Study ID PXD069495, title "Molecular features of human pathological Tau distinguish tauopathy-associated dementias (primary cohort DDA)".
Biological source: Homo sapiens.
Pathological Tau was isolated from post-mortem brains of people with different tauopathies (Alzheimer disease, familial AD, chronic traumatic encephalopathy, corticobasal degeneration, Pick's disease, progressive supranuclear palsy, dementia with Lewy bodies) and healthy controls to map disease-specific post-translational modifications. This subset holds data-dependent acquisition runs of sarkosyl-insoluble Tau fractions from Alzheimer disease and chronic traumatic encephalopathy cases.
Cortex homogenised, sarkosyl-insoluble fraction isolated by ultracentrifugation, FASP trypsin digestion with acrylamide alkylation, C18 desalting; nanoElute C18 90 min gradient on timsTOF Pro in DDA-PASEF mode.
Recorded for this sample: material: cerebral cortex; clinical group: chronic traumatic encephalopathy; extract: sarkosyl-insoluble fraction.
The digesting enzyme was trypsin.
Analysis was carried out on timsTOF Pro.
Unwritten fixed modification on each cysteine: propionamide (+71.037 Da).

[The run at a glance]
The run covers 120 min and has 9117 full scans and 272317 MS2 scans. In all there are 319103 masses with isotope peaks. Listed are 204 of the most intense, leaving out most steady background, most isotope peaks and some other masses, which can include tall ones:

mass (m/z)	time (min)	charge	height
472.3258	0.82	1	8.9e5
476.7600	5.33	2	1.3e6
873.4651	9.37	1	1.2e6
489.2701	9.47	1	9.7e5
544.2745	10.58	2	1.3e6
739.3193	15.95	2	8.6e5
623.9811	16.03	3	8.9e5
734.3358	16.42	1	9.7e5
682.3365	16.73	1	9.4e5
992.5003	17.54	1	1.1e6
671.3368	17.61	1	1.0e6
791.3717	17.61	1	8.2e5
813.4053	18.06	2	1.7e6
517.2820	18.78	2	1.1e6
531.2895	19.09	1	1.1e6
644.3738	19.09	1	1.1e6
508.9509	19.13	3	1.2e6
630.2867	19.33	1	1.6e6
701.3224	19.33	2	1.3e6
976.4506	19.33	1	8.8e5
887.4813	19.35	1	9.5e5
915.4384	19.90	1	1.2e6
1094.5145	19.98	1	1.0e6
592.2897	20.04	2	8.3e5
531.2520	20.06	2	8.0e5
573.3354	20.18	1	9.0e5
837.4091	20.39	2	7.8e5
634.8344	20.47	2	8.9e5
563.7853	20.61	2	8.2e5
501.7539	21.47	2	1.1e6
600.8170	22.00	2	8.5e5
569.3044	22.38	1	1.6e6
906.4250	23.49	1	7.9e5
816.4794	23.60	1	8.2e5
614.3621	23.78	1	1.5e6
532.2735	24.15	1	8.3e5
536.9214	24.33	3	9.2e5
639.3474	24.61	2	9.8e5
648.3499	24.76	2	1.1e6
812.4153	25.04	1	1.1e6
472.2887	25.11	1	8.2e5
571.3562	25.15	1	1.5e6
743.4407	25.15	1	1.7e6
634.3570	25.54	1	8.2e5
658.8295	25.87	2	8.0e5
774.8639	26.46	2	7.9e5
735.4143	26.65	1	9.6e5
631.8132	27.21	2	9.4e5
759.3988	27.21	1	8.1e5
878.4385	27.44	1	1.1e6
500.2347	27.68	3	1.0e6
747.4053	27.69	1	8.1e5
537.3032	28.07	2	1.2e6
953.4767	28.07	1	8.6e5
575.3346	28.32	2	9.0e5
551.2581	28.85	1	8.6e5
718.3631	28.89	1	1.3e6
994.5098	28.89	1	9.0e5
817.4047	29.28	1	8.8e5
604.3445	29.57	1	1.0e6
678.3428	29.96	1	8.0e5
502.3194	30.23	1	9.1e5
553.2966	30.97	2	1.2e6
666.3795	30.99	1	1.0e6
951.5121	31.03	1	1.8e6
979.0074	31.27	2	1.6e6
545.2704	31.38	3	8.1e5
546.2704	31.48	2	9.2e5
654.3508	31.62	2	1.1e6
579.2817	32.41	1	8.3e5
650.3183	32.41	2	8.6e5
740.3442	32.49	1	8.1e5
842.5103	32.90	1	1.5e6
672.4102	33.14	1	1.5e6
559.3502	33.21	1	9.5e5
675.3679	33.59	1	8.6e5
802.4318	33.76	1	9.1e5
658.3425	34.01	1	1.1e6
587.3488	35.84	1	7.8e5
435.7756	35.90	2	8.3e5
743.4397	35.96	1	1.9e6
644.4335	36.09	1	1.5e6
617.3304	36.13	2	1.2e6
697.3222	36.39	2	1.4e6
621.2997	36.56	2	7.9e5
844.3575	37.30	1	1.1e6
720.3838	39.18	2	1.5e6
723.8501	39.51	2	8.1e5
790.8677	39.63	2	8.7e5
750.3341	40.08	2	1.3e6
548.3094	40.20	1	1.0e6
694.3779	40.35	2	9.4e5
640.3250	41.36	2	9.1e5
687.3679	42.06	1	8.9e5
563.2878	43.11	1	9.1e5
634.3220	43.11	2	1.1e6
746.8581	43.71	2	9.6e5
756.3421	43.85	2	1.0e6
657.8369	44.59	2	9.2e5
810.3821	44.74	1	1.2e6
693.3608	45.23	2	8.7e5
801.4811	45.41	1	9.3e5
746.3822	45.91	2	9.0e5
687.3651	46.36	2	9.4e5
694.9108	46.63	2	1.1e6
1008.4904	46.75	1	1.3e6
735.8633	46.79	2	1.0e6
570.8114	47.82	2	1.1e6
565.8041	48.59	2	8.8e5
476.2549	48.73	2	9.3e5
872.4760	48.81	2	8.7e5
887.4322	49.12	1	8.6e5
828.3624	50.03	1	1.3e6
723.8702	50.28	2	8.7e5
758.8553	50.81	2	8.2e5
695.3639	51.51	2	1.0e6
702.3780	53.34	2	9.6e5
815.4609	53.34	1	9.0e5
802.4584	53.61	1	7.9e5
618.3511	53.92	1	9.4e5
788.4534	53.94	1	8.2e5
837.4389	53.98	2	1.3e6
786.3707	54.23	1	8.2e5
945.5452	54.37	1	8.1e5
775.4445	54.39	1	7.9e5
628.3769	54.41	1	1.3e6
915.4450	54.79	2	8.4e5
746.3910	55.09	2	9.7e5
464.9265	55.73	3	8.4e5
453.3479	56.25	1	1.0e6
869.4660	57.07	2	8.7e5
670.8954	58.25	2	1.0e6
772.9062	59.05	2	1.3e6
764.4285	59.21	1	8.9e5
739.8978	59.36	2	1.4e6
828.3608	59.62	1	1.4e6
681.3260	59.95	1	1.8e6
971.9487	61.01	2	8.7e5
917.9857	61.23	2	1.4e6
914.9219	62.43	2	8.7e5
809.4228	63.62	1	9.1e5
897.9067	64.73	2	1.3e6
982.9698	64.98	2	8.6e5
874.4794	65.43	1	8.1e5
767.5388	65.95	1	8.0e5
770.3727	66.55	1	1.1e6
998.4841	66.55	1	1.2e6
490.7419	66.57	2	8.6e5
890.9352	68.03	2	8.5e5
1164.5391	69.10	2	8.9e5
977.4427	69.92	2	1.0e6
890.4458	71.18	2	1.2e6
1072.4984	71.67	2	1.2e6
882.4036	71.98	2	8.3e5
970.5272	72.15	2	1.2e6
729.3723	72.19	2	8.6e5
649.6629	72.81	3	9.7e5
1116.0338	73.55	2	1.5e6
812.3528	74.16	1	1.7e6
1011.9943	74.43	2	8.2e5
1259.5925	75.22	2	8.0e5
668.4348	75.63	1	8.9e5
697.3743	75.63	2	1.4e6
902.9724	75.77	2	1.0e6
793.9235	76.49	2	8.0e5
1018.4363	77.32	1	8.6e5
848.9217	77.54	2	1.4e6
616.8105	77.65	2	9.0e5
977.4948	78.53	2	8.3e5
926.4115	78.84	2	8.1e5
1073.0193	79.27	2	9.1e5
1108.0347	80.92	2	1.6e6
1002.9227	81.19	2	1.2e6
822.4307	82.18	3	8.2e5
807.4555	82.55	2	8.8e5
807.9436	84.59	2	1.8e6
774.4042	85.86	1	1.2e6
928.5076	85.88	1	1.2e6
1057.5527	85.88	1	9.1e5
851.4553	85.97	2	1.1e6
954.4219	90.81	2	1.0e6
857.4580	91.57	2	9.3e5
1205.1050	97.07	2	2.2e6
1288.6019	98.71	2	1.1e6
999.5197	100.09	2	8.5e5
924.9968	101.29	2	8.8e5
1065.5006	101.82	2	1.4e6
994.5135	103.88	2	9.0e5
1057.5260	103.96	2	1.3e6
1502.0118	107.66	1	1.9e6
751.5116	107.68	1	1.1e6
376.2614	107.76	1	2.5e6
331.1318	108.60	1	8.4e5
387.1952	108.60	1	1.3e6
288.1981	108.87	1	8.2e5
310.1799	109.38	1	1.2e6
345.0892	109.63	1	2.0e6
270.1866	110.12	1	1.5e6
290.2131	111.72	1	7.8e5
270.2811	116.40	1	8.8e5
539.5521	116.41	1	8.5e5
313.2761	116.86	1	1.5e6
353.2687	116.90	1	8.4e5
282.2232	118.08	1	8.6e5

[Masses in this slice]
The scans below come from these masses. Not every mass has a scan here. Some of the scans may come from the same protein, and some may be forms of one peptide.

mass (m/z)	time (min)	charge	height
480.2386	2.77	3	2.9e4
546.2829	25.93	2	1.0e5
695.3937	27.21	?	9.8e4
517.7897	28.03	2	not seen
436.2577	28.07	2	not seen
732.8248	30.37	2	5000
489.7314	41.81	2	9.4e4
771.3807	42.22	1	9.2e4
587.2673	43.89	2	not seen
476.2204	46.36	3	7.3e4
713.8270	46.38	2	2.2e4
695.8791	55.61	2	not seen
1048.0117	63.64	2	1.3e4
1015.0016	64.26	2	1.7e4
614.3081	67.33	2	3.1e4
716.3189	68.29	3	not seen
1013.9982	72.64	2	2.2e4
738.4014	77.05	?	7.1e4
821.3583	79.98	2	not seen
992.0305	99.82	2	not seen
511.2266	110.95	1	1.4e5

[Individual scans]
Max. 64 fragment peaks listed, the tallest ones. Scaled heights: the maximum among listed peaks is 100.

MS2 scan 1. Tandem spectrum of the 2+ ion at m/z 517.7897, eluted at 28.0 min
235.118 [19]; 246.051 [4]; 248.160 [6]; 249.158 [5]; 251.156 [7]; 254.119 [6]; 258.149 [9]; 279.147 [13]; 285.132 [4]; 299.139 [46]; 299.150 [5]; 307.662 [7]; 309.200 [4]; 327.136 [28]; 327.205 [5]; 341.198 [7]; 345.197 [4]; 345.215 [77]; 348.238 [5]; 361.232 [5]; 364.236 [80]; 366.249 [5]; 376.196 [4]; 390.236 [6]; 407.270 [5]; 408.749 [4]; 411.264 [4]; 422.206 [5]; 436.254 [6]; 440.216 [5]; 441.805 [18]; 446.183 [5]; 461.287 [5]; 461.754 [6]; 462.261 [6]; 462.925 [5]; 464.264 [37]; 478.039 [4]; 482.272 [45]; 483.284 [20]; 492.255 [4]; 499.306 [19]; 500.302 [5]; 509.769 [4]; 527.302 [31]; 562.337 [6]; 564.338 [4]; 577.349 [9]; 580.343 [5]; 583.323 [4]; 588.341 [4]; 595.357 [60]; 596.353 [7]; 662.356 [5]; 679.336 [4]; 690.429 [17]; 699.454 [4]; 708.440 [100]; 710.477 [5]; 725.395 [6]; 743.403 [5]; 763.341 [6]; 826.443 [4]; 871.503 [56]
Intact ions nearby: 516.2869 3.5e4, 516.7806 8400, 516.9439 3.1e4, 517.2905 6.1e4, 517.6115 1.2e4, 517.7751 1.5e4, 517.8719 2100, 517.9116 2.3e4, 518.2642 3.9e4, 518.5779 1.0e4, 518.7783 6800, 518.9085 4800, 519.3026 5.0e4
Fragment ions:
y2: 248.160
y3: 345.215
y4: 482.272
y5: 595.357
y6: 708.440
y7: 871.503
y7^2: 436.254
b2: 327.136
b3: 440.216
y3-H2O: 327.205
y4-H2O: 464.264
y5-H2O: 577.349
y6-H2O: 690.429
b3-H2O: 422.206
a2: 299.139
internal-HP: 235.118
internal-LIH: 364.236
internal-YLI: 390.236
internal-LIHP: 461.287
Sequences that fit:
  YYLIHPTK | 0.99
From: Hyaluronan and proteoglycan link protein 1 (HAPLN1, P10915)

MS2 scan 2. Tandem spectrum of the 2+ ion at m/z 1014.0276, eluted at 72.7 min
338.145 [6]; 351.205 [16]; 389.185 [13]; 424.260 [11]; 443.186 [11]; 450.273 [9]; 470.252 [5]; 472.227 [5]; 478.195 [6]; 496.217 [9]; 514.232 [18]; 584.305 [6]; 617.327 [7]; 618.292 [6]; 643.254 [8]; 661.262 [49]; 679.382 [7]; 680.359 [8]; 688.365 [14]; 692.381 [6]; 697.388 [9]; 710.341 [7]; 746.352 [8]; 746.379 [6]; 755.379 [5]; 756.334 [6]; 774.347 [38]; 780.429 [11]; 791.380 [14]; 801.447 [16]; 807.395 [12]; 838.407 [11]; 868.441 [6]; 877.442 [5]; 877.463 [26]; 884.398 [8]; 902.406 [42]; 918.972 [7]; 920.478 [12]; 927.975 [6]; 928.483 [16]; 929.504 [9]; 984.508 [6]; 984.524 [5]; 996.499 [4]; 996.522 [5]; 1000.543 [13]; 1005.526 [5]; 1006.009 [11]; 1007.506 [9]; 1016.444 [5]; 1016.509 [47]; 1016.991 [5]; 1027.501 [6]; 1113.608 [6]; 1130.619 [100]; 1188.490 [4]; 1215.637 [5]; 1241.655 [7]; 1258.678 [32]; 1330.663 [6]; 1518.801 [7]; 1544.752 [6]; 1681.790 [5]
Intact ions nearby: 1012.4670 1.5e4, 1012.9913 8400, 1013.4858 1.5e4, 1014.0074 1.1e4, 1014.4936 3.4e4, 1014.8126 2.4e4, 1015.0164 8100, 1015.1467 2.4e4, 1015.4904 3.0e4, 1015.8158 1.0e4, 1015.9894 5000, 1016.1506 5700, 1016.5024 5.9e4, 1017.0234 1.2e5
Fragment ions:
y5: 617.327
y6: 688.365
y7: 801.447
y8: 929.504
y9: 1000.543
y11: 1215.637
y12: 1330.663
y16^2: 877.463
y17^2: 927.975
b6: 584.305
b7: 697.388
b10: 1027.501
y16-H2O^2: 868.441
y17-H2O^2: 918.972
b7-H2O: 679.382
b7-NH3: 680.359
Sequences that fit:
  ATTPVNIDSQAQLADDVLR | 0.99
From: Regulator of G-protein signaling 12 (RGS12, O14924)

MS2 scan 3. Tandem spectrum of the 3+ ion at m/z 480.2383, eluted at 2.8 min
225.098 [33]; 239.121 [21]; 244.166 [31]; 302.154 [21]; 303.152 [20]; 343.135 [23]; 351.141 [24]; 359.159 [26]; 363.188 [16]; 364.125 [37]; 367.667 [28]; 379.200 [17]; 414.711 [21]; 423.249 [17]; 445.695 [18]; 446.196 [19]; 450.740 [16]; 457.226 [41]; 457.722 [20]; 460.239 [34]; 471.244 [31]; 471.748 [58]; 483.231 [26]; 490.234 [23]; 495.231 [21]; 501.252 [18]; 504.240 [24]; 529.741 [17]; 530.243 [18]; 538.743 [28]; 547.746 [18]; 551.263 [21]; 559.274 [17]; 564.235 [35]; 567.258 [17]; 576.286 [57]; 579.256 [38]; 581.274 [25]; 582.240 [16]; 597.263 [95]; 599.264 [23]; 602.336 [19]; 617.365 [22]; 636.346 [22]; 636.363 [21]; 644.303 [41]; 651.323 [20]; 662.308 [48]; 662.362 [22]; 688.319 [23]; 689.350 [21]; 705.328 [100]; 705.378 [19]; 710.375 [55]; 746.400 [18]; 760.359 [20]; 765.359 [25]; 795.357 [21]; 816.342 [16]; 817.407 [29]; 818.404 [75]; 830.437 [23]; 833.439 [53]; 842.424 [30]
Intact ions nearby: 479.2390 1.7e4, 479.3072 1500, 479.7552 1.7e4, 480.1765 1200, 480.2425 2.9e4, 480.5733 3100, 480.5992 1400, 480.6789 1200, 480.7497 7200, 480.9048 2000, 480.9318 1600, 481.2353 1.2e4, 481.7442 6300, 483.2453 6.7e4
Fragment ions:
y2: 244.166
y7: 705.378
y11^2: 551.263
y13^2: 651.323
b2: 225.098
b6: 597.263
b7^2: 367.667
b11^2: 547.746
b6-H2O: 579.256
b9-H2O^2: 445.695
b10-H2O^2: 495.231
b11-H2O^2: 538.743
b9-H2O^2 13C: 446.196
Sequences that fit:
  HSLGSDHSSVSTPK | 0.99
From: Regulator of G-protein signaling 12 (RGS12, O14924)

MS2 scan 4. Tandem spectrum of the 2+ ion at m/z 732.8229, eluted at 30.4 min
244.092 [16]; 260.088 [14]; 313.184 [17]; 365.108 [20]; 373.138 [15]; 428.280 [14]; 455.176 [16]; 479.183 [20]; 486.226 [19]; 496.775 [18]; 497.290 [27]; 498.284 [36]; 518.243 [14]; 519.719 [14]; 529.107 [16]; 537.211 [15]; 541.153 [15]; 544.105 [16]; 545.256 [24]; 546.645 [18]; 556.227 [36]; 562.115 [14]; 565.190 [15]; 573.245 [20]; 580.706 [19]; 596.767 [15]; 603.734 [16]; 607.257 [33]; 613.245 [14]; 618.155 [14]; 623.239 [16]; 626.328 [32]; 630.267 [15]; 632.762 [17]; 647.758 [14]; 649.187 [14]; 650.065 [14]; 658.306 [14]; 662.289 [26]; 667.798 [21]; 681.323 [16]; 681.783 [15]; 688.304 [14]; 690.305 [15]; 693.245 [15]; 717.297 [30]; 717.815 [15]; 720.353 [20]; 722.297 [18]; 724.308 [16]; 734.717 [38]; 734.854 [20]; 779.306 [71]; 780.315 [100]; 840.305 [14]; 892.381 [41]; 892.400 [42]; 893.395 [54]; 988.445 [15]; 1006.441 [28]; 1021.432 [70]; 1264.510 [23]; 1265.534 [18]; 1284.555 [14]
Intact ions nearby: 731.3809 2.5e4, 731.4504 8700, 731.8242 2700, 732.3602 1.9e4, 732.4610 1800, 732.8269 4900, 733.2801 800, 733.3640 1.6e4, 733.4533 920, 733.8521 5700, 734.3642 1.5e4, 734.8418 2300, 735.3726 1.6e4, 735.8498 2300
Fragment ions:
y5: 607.257
y6: 722.297
y7: 779.306
y8: 892.381
y9: 1021.432
y11: 1264.510
y11^2: 632.762
b5: 573.245
b5-NH3: 556.227
a5: 545.256
precursor-NH3^2: 724.308
internal-NEE: 373.138
Sequences that fit:
  SLNEELGDEDSEK | 0.99
From: Regulator of G-protein signaling 12 (RGS12, O14924)

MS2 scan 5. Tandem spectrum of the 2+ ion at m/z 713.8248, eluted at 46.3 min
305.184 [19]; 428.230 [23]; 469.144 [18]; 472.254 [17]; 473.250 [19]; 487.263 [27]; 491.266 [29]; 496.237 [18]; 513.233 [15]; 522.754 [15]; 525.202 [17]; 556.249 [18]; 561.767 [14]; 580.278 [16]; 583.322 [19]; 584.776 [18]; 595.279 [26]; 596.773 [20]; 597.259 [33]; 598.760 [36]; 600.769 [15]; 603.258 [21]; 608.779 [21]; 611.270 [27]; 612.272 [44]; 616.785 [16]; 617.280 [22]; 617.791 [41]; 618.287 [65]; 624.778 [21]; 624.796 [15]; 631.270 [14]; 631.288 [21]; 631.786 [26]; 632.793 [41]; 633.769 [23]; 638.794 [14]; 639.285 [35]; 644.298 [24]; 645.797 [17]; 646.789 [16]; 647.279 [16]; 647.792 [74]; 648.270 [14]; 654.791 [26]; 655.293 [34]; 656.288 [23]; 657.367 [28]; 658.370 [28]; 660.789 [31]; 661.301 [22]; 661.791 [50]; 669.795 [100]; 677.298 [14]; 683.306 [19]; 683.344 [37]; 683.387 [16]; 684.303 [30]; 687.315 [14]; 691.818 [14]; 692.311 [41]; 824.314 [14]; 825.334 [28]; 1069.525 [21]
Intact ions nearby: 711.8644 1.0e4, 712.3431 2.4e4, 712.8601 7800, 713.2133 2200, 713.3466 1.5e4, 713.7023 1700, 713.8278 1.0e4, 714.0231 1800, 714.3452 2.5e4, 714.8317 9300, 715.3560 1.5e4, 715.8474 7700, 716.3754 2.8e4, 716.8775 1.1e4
Fragment ions:
y3: 305.184
y4: 491.266
y8: 1069.525
y4-H2O: 473.250
y10-NH3^2: 647.792
Sequences that fit:
  DNQCQYIWGTK | 0.90
From: Disintegrin and metalloproteinase domain-containing protein 23 (ADAM23, O75077)

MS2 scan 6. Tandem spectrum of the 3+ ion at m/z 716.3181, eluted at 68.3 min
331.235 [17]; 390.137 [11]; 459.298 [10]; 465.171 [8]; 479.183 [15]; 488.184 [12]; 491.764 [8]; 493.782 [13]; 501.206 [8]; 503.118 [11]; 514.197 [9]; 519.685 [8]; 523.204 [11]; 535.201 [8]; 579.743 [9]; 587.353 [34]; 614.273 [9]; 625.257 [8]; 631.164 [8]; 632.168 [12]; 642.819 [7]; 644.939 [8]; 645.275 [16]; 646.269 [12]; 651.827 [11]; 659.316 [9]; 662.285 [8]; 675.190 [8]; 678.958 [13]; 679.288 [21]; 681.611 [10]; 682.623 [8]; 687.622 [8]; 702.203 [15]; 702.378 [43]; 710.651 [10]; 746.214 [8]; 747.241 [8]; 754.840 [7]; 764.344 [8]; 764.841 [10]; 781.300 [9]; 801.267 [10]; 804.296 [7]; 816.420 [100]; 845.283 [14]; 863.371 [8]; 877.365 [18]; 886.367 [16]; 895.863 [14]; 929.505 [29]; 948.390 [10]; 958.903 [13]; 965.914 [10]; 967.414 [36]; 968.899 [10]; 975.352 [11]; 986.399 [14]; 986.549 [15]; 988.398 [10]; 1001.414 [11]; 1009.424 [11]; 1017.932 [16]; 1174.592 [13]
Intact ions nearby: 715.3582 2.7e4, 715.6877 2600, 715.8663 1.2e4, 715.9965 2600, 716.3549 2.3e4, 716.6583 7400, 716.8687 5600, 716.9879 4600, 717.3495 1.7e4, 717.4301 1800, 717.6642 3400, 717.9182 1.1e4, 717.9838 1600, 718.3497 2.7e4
Fragment ions:
y3: 331.235
y4: 459.298
y6: 587.353
y7: 702.378
y8: 816.420
y9: 929.505
y11: 1174.592
y12^2: 651.827
y17^3: 644.939
b5: 675.190
b6: 746.214
b7: 845.283
y12-H2O^2: 642.819
y17^3 13C: 645.275
Sequences that fit:
  LTYDEAVQACLNDGAQIAK, carrying an iron(III) ion in place of three protons (+52.911 Da) at an undetermined site | 0.90
From: Hyaluronan and proteoglycan link protein 1 (HAPLN1, P10915)

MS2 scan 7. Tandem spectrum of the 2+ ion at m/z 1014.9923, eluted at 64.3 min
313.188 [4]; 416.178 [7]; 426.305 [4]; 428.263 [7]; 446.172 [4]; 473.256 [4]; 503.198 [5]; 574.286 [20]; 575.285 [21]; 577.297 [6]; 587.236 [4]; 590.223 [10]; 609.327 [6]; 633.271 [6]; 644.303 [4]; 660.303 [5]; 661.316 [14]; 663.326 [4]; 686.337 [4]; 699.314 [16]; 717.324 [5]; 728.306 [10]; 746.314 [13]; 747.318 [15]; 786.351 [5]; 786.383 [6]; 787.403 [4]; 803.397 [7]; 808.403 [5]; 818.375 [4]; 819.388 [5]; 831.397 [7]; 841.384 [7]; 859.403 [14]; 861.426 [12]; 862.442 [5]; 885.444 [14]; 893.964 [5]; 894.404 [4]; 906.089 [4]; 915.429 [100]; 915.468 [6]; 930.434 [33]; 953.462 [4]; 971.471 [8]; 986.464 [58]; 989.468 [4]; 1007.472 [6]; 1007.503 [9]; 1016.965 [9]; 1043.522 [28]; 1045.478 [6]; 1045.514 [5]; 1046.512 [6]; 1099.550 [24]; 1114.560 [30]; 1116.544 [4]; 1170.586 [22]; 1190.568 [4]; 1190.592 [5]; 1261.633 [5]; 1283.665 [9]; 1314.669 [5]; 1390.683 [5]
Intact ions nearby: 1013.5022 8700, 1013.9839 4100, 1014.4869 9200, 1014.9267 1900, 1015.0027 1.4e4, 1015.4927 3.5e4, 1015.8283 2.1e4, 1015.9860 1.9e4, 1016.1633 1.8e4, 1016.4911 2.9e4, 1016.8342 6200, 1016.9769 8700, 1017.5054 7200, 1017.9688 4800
Fragment ions:
y7: 660.303
y9: 818.375
y10: 915.429
y11: 986.464
y12: 1099.550
y13: 1170.586
y14: 1283.665
b5: 416.178
b6: 590.223
b8: 746.314
b9: 859.403
b10: 930.434
b11: 1043.522
b12: 1114.560
b8-H2O: 728.306
b9-H2O: 841.384
internal-GDVC: 446.172
Sequences that fit:
  GSGDVCGVLALAPGTNAGDGAR | 0.90
From: Probable N-acetyltransferase 14 (NAT14, Q8WUY8)
Likely also present: AGLAPETTETPAGASETAQATDLSLSPGGESK (3+, m/z 1015.50): b4 313.188, y6 574.286, y7 661.316, y9 861.426, b10 971.471, y12 1190.592, y13 1261.633

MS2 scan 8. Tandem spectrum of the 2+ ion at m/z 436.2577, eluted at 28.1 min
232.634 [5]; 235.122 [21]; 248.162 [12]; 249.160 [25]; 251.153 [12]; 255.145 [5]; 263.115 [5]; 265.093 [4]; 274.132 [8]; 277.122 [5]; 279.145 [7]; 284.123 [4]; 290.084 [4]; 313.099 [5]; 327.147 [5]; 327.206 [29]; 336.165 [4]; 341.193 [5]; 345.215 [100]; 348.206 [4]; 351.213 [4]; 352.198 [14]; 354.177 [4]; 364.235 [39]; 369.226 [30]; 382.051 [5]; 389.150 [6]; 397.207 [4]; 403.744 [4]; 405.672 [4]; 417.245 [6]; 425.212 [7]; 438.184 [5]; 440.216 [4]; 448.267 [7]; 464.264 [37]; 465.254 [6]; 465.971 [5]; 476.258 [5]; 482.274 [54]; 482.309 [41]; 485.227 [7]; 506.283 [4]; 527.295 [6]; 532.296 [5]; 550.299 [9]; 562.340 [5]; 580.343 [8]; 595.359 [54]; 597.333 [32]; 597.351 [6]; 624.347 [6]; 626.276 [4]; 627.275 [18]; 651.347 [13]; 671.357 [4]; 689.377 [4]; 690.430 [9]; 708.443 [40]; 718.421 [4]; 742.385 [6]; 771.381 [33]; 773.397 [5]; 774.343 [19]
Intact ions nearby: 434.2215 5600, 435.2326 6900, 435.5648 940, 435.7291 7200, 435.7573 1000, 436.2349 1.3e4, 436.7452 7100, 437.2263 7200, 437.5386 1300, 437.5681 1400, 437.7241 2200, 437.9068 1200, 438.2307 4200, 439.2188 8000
Compared with scan 1, the neutral mass is about 163.06 Da lighter. The peaks in common include scan 1's y2, y3, y4, y5 and y6.
Fragment ions:
y2: 248.162
y3: 345.215
y4: 482.274
y5: 595.359
y6: 708.443
b4: 527.295
b5: 624.347
y3-H2O: 327.206
y4-H2O: 464.264
y4-H2O^2: 232.634
y6-H2O: 690.430
b4-H2O^2: 255.145
a2: 249.160
internal-HP: 235.122
internal-IH: 251.153
internal-HPT: 336.165
internal-IHP: 348.206
internal-LIH: 364.235
Sequences that fit:
  YLIHPTK | 0.98
From: Hyaluronan and proteoglycan link protein 1 (HAPLN1, P10915)

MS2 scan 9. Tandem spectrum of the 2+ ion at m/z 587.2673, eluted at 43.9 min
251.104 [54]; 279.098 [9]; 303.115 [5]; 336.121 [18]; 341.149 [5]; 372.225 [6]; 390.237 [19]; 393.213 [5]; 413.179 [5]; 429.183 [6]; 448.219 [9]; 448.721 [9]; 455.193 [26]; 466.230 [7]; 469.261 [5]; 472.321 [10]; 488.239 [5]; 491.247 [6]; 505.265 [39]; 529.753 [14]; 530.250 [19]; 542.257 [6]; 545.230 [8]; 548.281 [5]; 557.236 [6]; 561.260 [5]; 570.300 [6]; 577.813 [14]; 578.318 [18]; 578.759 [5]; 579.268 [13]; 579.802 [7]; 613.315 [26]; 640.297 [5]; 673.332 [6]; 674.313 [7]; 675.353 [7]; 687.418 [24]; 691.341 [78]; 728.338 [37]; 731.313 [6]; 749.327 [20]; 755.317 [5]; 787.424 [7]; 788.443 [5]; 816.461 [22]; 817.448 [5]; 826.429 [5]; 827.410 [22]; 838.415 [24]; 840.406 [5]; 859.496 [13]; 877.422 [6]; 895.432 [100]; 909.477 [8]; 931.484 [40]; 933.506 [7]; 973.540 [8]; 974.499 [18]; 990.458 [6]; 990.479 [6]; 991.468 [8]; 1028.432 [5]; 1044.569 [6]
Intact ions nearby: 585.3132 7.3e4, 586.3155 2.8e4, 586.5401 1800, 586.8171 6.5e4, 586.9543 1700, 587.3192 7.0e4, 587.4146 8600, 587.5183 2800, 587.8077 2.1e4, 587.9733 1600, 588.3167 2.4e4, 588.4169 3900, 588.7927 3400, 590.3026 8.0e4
Fragment ions:
y3: 390.237
y4: 505.265
y5: 691.341
y6: 838.415
y7: 895.432
y7^2: 448.219
y8^2: 529.753
b2: 279.098
b3: 336.121
y3-H2O: 372.225
y4-NH3: 488.239
y5-H2O: 673.332
y5-NH3: 674.313
y7-H2O: 877.422
a2: 251.104
precursor-NH3^2: 578.759
y7^2 13C: 448.721
Sequences that fit:
  N[Deamidated]YGFWDKDK | 0.98
From: Hyaluronan and proteoglycan link protein 1 (HAPLN1, P10915)

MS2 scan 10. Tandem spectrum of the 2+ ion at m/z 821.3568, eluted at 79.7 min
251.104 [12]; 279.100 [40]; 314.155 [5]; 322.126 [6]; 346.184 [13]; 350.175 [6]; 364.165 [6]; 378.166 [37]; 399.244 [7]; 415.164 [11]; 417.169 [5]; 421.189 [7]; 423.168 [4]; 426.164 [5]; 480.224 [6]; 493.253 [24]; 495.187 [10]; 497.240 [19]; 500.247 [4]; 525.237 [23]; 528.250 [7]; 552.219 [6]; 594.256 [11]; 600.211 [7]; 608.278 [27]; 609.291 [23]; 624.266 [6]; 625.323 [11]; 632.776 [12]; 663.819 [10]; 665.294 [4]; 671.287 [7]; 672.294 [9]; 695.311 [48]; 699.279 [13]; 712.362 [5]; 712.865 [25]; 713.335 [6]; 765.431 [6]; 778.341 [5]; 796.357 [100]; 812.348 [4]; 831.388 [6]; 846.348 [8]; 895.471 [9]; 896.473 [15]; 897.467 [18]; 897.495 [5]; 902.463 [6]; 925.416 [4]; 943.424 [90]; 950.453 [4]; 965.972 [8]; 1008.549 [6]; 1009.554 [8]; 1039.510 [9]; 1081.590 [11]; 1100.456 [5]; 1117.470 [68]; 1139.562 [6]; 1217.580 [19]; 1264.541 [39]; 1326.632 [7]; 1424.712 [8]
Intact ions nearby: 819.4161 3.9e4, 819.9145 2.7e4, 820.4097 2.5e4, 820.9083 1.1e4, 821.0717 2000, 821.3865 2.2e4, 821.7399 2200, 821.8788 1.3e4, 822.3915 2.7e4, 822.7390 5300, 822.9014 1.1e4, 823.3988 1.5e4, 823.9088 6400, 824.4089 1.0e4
Fragment ions:
y3: 346.184
y4: 493.253
y5: 608.278
y6: 695.311
y7: 796.357
y8: 943.424
y9: 1117.470
y10: 1264.541
y10^2: 632.776
b2: 279.100
b3: 378.166
b4: 525.237
b5: 699.279
b6: 846.348
y7-H2O: 778.341
y8-H2O: 925.416
y9-NH3: 1100.456
y10-NH3^2: 624.266
a2: 251.104
a3: 350.175
a4: 497.240
a5: 671.287
precursor-H2O^2: 812.348
internal-VFC: 421.189
internal-CFT: 423.168
Sequences that fit:
  YDVFCFTSN[Deamidated]FNGR | 0.98
From: Hyaluronan and proteoglycan link protein 1 (HAPLN1, P10915)

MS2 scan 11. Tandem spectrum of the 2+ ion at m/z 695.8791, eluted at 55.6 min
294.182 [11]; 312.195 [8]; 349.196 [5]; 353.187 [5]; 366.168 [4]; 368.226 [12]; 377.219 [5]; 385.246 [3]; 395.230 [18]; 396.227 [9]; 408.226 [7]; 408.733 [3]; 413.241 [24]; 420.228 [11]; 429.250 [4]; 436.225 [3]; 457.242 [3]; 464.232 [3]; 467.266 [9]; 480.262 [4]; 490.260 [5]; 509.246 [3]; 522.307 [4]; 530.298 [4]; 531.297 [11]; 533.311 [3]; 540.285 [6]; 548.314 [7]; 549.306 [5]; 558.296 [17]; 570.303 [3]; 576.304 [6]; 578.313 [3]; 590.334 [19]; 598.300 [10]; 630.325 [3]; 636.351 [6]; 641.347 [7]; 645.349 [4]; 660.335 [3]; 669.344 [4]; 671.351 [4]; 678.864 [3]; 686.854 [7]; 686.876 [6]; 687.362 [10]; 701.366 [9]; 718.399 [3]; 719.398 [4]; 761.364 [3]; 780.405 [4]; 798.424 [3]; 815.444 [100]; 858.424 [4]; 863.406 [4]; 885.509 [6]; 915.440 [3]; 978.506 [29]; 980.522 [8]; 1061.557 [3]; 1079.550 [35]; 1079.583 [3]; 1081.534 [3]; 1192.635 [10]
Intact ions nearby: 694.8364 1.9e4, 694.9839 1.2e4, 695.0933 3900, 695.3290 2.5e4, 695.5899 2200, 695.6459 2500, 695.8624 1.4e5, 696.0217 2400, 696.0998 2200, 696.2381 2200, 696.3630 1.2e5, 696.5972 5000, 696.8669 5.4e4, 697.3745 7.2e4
Fragment ions:
y3: 349.196
y4: 420.228
y5: 533.311
y6: 590.334
y7: 718.399
y8: 815.444
y8^2: 408.226
y9: 978.506
y10: 1079.550
y10^2: 540.285
y11: 1192.635
y12^2: 645.349
b3: 312.195
b4: 413.241
b5: 576.304
b8: 858.424
y7-NH3: 701.366
y8-NH3: 798.424
y10-H2O: 1061.557
y12-H2O^2: 636.351
b3-H2O: 294.182
b4-H2O: 395.230
b5-H2O: 558.296
a4: 385.246
precursor-H2O^2: 686.876
precursor-NH3^2: 687.362
internal-PQGL: 396.227
internal-PQGLAM: 598.300
Sequences that fit:
  TPITYPQGLAMAK | 0.99
From: Ras-related C3 botulinum toxin substrate 1 (RAC1, P63000)

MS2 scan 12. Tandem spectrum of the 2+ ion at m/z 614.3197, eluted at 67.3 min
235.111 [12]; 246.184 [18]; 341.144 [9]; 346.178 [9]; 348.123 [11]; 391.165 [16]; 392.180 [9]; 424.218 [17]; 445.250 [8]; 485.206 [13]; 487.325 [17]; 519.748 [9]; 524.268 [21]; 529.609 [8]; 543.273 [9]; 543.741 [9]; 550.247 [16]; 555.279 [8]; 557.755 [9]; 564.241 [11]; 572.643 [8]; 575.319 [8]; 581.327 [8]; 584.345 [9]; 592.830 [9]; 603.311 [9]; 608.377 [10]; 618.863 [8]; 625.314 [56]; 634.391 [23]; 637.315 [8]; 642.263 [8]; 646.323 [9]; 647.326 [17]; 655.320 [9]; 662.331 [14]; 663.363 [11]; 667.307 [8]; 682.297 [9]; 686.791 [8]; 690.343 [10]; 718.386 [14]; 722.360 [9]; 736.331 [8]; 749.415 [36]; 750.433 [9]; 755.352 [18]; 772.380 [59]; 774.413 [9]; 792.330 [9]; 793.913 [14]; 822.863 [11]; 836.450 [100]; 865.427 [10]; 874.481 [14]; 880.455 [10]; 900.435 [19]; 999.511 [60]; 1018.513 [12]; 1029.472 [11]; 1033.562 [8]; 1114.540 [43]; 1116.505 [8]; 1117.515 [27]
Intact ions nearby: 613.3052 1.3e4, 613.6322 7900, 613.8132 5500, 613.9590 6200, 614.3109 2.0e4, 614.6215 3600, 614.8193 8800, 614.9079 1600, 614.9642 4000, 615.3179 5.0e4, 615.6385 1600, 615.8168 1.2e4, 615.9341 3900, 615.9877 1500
Fragment ions:
y2: 246.184
y4: 487.325
y5: 634.391
y6: 749.415
y7: 836.450
y8: 999.511
y9: 1114.540
b3: 392.180
Sequences that fit:
  LDYSDFQIVK | 0.99
From: Acylphosphatase-1 (ACYP1, P07311)

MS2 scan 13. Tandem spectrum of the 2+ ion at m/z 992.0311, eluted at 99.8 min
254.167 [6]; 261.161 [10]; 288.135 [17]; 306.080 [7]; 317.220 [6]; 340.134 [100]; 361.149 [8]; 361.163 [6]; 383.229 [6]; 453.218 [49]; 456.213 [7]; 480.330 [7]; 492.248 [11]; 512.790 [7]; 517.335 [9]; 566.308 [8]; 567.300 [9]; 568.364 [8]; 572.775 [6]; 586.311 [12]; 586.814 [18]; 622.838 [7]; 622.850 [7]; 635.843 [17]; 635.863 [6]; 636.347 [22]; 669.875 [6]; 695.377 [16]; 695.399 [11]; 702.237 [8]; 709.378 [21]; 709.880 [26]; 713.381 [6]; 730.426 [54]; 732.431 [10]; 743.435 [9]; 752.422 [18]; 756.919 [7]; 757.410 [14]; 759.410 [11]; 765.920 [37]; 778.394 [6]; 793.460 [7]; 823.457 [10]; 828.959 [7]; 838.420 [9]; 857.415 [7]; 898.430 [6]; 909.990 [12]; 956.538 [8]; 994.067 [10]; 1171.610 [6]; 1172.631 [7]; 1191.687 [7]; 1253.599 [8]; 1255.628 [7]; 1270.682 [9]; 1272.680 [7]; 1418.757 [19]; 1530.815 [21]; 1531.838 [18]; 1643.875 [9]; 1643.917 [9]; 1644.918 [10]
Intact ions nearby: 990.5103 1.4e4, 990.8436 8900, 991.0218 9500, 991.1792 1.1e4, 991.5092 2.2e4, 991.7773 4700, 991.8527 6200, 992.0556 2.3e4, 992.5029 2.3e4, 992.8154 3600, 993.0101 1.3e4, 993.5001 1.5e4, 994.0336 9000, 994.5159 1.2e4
Fragment ions:
y2: 340.134
y3: 453.218
y4: 566.308
b4: 480.330
b6: 730.426
b10: 1171.610
b10^2: 586.311
b11: 1270.682
b11^2: 635.843
b12^2: 709.378
b13^2: 765.920
b14: 1643.917
b13-H2O^2: 756.919
b13-NH3^2: 757.410
internal-FL: 261.161
b11^2 13C: 636.347
b12^2 13C: 709.880
b14 13C: 1644.918
Sequences that fit:
  LRPLSYPQTDVFLICF | 0.90
From: Ras-related C3 botulinum toxin substrate 1 (RAC1, P63000) (or a close relative)

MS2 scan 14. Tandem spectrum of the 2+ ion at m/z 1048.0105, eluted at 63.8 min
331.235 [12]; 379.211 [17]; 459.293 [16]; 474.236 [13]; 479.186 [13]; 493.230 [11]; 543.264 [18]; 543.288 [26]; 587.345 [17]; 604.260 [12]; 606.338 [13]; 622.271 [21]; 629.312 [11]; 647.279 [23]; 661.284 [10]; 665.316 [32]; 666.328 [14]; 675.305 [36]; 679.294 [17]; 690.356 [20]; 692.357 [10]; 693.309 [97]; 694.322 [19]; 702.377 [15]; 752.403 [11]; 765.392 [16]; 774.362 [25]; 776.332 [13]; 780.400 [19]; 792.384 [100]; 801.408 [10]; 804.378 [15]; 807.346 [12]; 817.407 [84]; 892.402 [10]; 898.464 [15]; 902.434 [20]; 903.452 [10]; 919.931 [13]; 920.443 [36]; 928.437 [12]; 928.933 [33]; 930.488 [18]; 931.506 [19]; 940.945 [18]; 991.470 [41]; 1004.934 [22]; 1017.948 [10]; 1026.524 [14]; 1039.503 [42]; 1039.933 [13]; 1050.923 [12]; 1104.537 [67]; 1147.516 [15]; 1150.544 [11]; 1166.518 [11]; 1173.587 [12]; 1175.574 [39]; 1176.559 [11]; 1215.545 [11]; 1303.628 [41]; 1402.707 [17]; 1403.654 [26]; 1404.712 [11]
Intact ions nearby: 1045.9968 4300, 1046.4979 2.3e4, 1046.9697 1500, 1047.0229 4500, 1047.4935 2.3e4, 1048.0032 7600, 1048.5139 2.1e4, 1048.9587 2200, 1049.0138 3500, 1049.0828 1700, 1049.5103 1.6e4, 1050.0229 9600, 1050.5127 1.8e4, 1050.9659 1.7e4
Against scan 6, the neutral mass is about 51.93 Da lighter. The peaks in common include that scan's y3, y4, y6 and y7.
Fragment ions:
y3: 331.235
y4: 459.293
y6: 587.345
y7: 702.377
y8: 817.407
y9: 930.488
y10: 1104.537
y11: 1175.574
y12: 1303.628
y13: 1402.707
y17^2: 940.945
b4: 493.230
b5: 622.271
b6: 693.309
b7: 792.384
b8: 920.443
b9: 991.470
b5-H2O: 604.260
b6-H2O: 675.305
b7-H2O: 774.362
b8-H2O: 902.434
b10-H2O: 1147.516
a6: 665.316
precursor-NH3^2: 1039.503
Sequences that fit:
  LTYDEAVQACLN[Deamidated]DGAQIAK | 0.99
From: Hyaluronan and proteoglycan link protein 1 (HAPLN1, P10915)

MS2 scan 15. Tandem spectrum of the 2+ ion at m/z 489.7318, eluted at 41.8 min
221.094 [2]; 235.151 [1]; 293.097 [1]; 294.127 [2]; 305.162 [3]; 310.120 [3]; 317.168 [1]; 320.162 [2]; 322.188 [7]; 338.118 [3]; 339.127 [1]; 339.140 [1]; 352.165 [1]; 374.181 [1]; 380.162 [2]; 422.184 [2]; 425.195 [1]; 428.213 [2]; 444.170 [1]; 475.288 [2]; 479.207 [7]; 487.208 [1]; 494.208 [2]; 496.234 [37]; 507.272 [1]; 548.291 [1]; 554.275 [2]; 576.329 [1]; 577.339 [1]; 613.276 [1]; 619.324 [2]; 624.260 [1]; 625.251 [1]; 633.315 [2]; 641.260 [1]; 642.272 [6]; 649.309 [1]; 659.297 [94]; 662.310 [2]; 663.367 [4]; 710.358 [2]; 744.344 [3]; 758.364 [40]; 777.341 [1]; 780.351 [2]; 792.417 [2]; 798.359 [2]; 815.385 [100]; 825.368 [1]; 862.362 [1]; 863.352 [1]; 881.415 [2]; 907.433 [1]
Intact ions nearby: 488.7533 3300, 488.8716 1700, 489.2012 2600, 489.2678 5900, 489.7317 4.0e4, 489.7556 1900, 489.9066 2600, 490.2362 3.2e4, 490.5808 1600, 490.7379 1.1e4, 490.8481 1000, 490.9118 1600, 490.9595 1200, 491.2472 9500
Fragment ions:
y2: 322.188
y3: 496.234
y4: 659.297
y5: 758.364
y6: 815.385
b2: 221.094
b3: 320.162
y2-NH3: 305.162
y3-NH3: 479.207
y4-NH3: 642.272
y6-NH3: 798.359
internal-YC-CO: 310.120
internal-YC: 338.118
internal-GVYC: 494.208
Sequences that fit:
  YGVYCFR | 0.99
From: Hyaluronan and proteoglycan link protein 1 (HAPLN1, P10915)

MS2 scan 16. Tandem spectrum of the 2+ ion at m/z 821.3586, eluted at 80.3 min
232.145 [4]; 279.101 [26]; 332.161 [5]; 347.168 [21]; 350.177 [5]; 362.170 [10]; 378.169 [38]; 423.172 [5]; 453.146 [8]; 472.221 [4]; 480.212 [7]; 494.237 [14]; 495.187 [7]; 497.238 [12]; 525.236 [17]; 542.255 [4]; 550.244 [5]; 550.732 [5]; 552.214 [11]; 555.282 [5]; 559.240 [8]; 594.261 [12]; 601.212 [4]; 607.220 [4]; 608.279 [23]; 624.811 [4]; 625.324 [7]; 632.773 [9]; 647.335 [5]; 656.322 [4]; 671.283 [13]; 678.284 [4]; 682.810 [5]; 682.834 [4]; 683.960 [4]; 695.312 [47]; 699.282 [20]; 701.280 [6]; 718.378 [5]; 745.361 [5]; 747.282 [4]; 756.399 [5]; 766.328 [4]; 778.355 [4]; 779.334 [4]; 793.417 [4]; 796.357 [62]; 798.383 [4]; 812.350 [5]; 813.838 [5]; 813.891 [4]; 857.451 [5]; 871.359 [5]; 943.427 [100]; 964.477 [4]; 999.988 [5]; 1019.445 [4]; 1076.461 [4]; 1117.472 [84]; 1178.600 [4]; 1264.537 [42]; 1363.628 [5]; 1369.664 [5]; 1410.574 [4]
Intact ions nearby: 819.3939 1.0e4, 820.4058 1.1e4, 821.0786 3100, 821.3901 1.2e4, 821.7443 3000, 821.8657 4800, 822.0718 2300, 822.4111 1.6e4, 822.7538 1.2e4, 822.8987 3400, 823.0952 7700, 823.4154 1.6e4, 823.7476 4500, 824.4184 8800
Same precursor as scan 10. A modification may sit on another residue here, which would move the fragments between the two sites. Recurring here: that scan's b5, y5, y6, y7, y8, y9, y10 and y10^2.
Fragment ions:
y2: 232.145
y3: 347.168
y4: 494.237
y5: 608.279
y6: 695.312
y7: 796.357
y8: 943.427
y8^2: 472.221
y9: 1117.472
y9^2: 559.240
y10: 1264.537
y10^2: 632.773
y11: 1363.628
b2: 279.101
b3: 378.169
b4: 525.236
b5: 699.282
b11: 1410.574
y6-NH3: 678.284
y7-H2O: 778.355
y7-NH3: 779.334
y9-H2O^2: 550.244
y9-NH3^2: 550.732
a3: 350.177
a4: 497.238
a5: 671.283
precursor-H2O^2: 812.350
internal-DVF: 362.170
internal-CFT: 423.172
Sequences that fit:
  YDVFCFTSNFN[Deamidated]GR | 0.98
From: Hyaluronan and proteoglycan link protein 1 (HAPLN1, P10915)

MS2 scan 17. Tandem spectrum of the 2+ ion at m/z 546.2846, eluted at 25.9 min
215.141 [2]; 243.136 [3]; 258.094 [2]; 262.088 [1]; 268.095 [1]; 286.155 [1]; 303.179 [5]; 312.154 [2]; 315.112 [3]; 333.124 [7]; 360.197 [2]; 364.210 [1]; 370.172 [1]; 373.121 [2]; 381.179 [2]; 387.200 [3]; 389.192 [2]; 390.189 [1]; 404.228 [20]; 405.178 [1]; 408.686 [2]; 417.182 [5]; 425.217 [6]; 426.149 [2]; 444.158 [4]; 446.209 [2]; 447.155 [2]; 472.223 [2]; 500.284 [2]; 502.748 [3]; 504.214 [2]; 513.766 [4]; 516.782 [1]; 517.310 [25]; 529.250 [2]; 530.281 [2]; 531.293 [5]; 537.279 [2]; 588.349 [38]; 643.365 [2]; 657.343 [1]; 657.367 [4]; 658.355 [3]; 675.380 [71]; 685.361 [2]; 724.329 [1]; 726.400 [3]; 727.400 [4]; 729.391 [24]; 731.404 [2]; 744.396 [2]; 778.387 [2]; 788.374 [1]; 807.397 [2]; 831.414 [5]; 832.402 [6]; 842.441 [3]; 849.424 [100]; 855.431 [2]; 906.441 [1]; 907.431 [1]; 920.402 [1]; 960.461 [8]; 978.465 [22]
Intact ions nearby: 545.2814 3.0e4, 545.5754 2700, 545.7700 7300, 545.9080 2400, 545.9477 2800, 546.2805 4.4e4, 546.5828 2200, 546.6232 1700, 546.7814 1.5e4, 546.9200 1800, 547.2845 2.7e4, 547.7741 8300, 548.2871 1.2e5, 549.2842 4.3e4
Fragment ions:
y2: 303.179
y3: 404.228
y4: 517.310
y5: 588.349
y6: 675.380
y7: 849.424
y7^2: 425.217
y8: 978.465
b2: 243.136
b3: 417.182
b4: 504.214
y2-NH3: 286.155
y3-NH3: 387.200
y4-NH3: 500.284
y6-H2O: 657.367
y6-NH3: 658.355
y7-H2O: 831.414
y7-NH3: 832.402
y8-H2O: 960.461
a2: 215.141
precursor-H2O^2: 537.279
internal-CS: 262.088
internal-CSA-H2O: 315.112
internal-CSA: 333.124
internal-CSAL: 446.209
Sequences that fit:
  LECSALTQR | 0.99
From: Ras-related C3 botulinum toxin substrate 1 (RAC1, P63000) (or a close relative)

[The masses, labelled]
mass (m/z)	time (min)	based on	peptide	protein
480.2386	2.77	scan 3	HSLGSDHSSVSTPK	RGS12
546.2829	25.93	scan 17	LECSALTQR	RAC1 (or a close relative)
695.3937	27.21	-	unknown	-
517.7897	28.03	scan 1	YYLIHPTK	HAPLN1
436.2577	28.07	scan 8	YLIHPTK	HAPLN1
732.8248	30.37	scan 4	SLNEELGDEDSEK	RGS12
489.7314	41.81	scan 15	YGVYCFR	HAPLN1
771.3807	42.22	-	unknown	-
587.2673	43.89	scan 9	N[Deamidated]YGFWDKDK	HAPLN1
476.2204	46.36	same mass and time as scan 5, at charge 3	DNQCQYIWGTK	ADAM23
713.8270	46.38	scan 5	DNQCQYIWGTK	ADAM23
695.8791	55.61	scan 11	TPITYPQGLAMAK	RAC1
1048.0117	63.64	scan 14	LTYDEAVQACLN[Deamidated]DGAQIAK	HAPLN1
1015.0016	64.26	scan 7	GSGDVCGVLALAPGTNAGDGAR	NAT14
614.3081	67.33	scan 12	LDYSDFQIVK	ACYP1
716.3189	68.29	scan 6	LTYDEAVQACLNDGAQIAK and an iron(III) ion in place of three protons (+52.911 Da), position not fixed by the fragments	HAPLN1
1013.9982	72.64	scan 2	ATTPVNIDSQAQLADDVLR	RGS12
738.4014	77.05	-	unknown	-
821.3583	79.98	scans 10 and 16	YDVFCFTSN[Deamidated]FNGR	HAPLN1
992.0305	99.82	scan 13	LRPLSYPQTDVFLICF	RAC1 (or a close relative)
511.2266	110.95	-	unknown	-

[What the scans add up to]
- Scans 1, 6, 8, 9, 10, 14, 15 and 16: 6 peptides of Hyaluronan and proteoglycan link protein 1 (HAPLN1, P10915). These scans cover residues 237-245, 248-260, 262-288 and 345-351 of its 354 residues.
- Scans 2, 3 and 4: 3 peptides of Regulator of G-protein signaling 12 (RGS12, O14924). These scans cover residues 778-796, 855-868 and 879-891 of its 1447 residues.
- Scans 11, 13 and 17: 3 peptides of Ras-related C3 botulinum toxin substrate 1 (RAC1, P63000). These scans cover residues 67-82, 135-147 and 155-163 of its 192 residues. 2 of the peptides could also come from a close relative.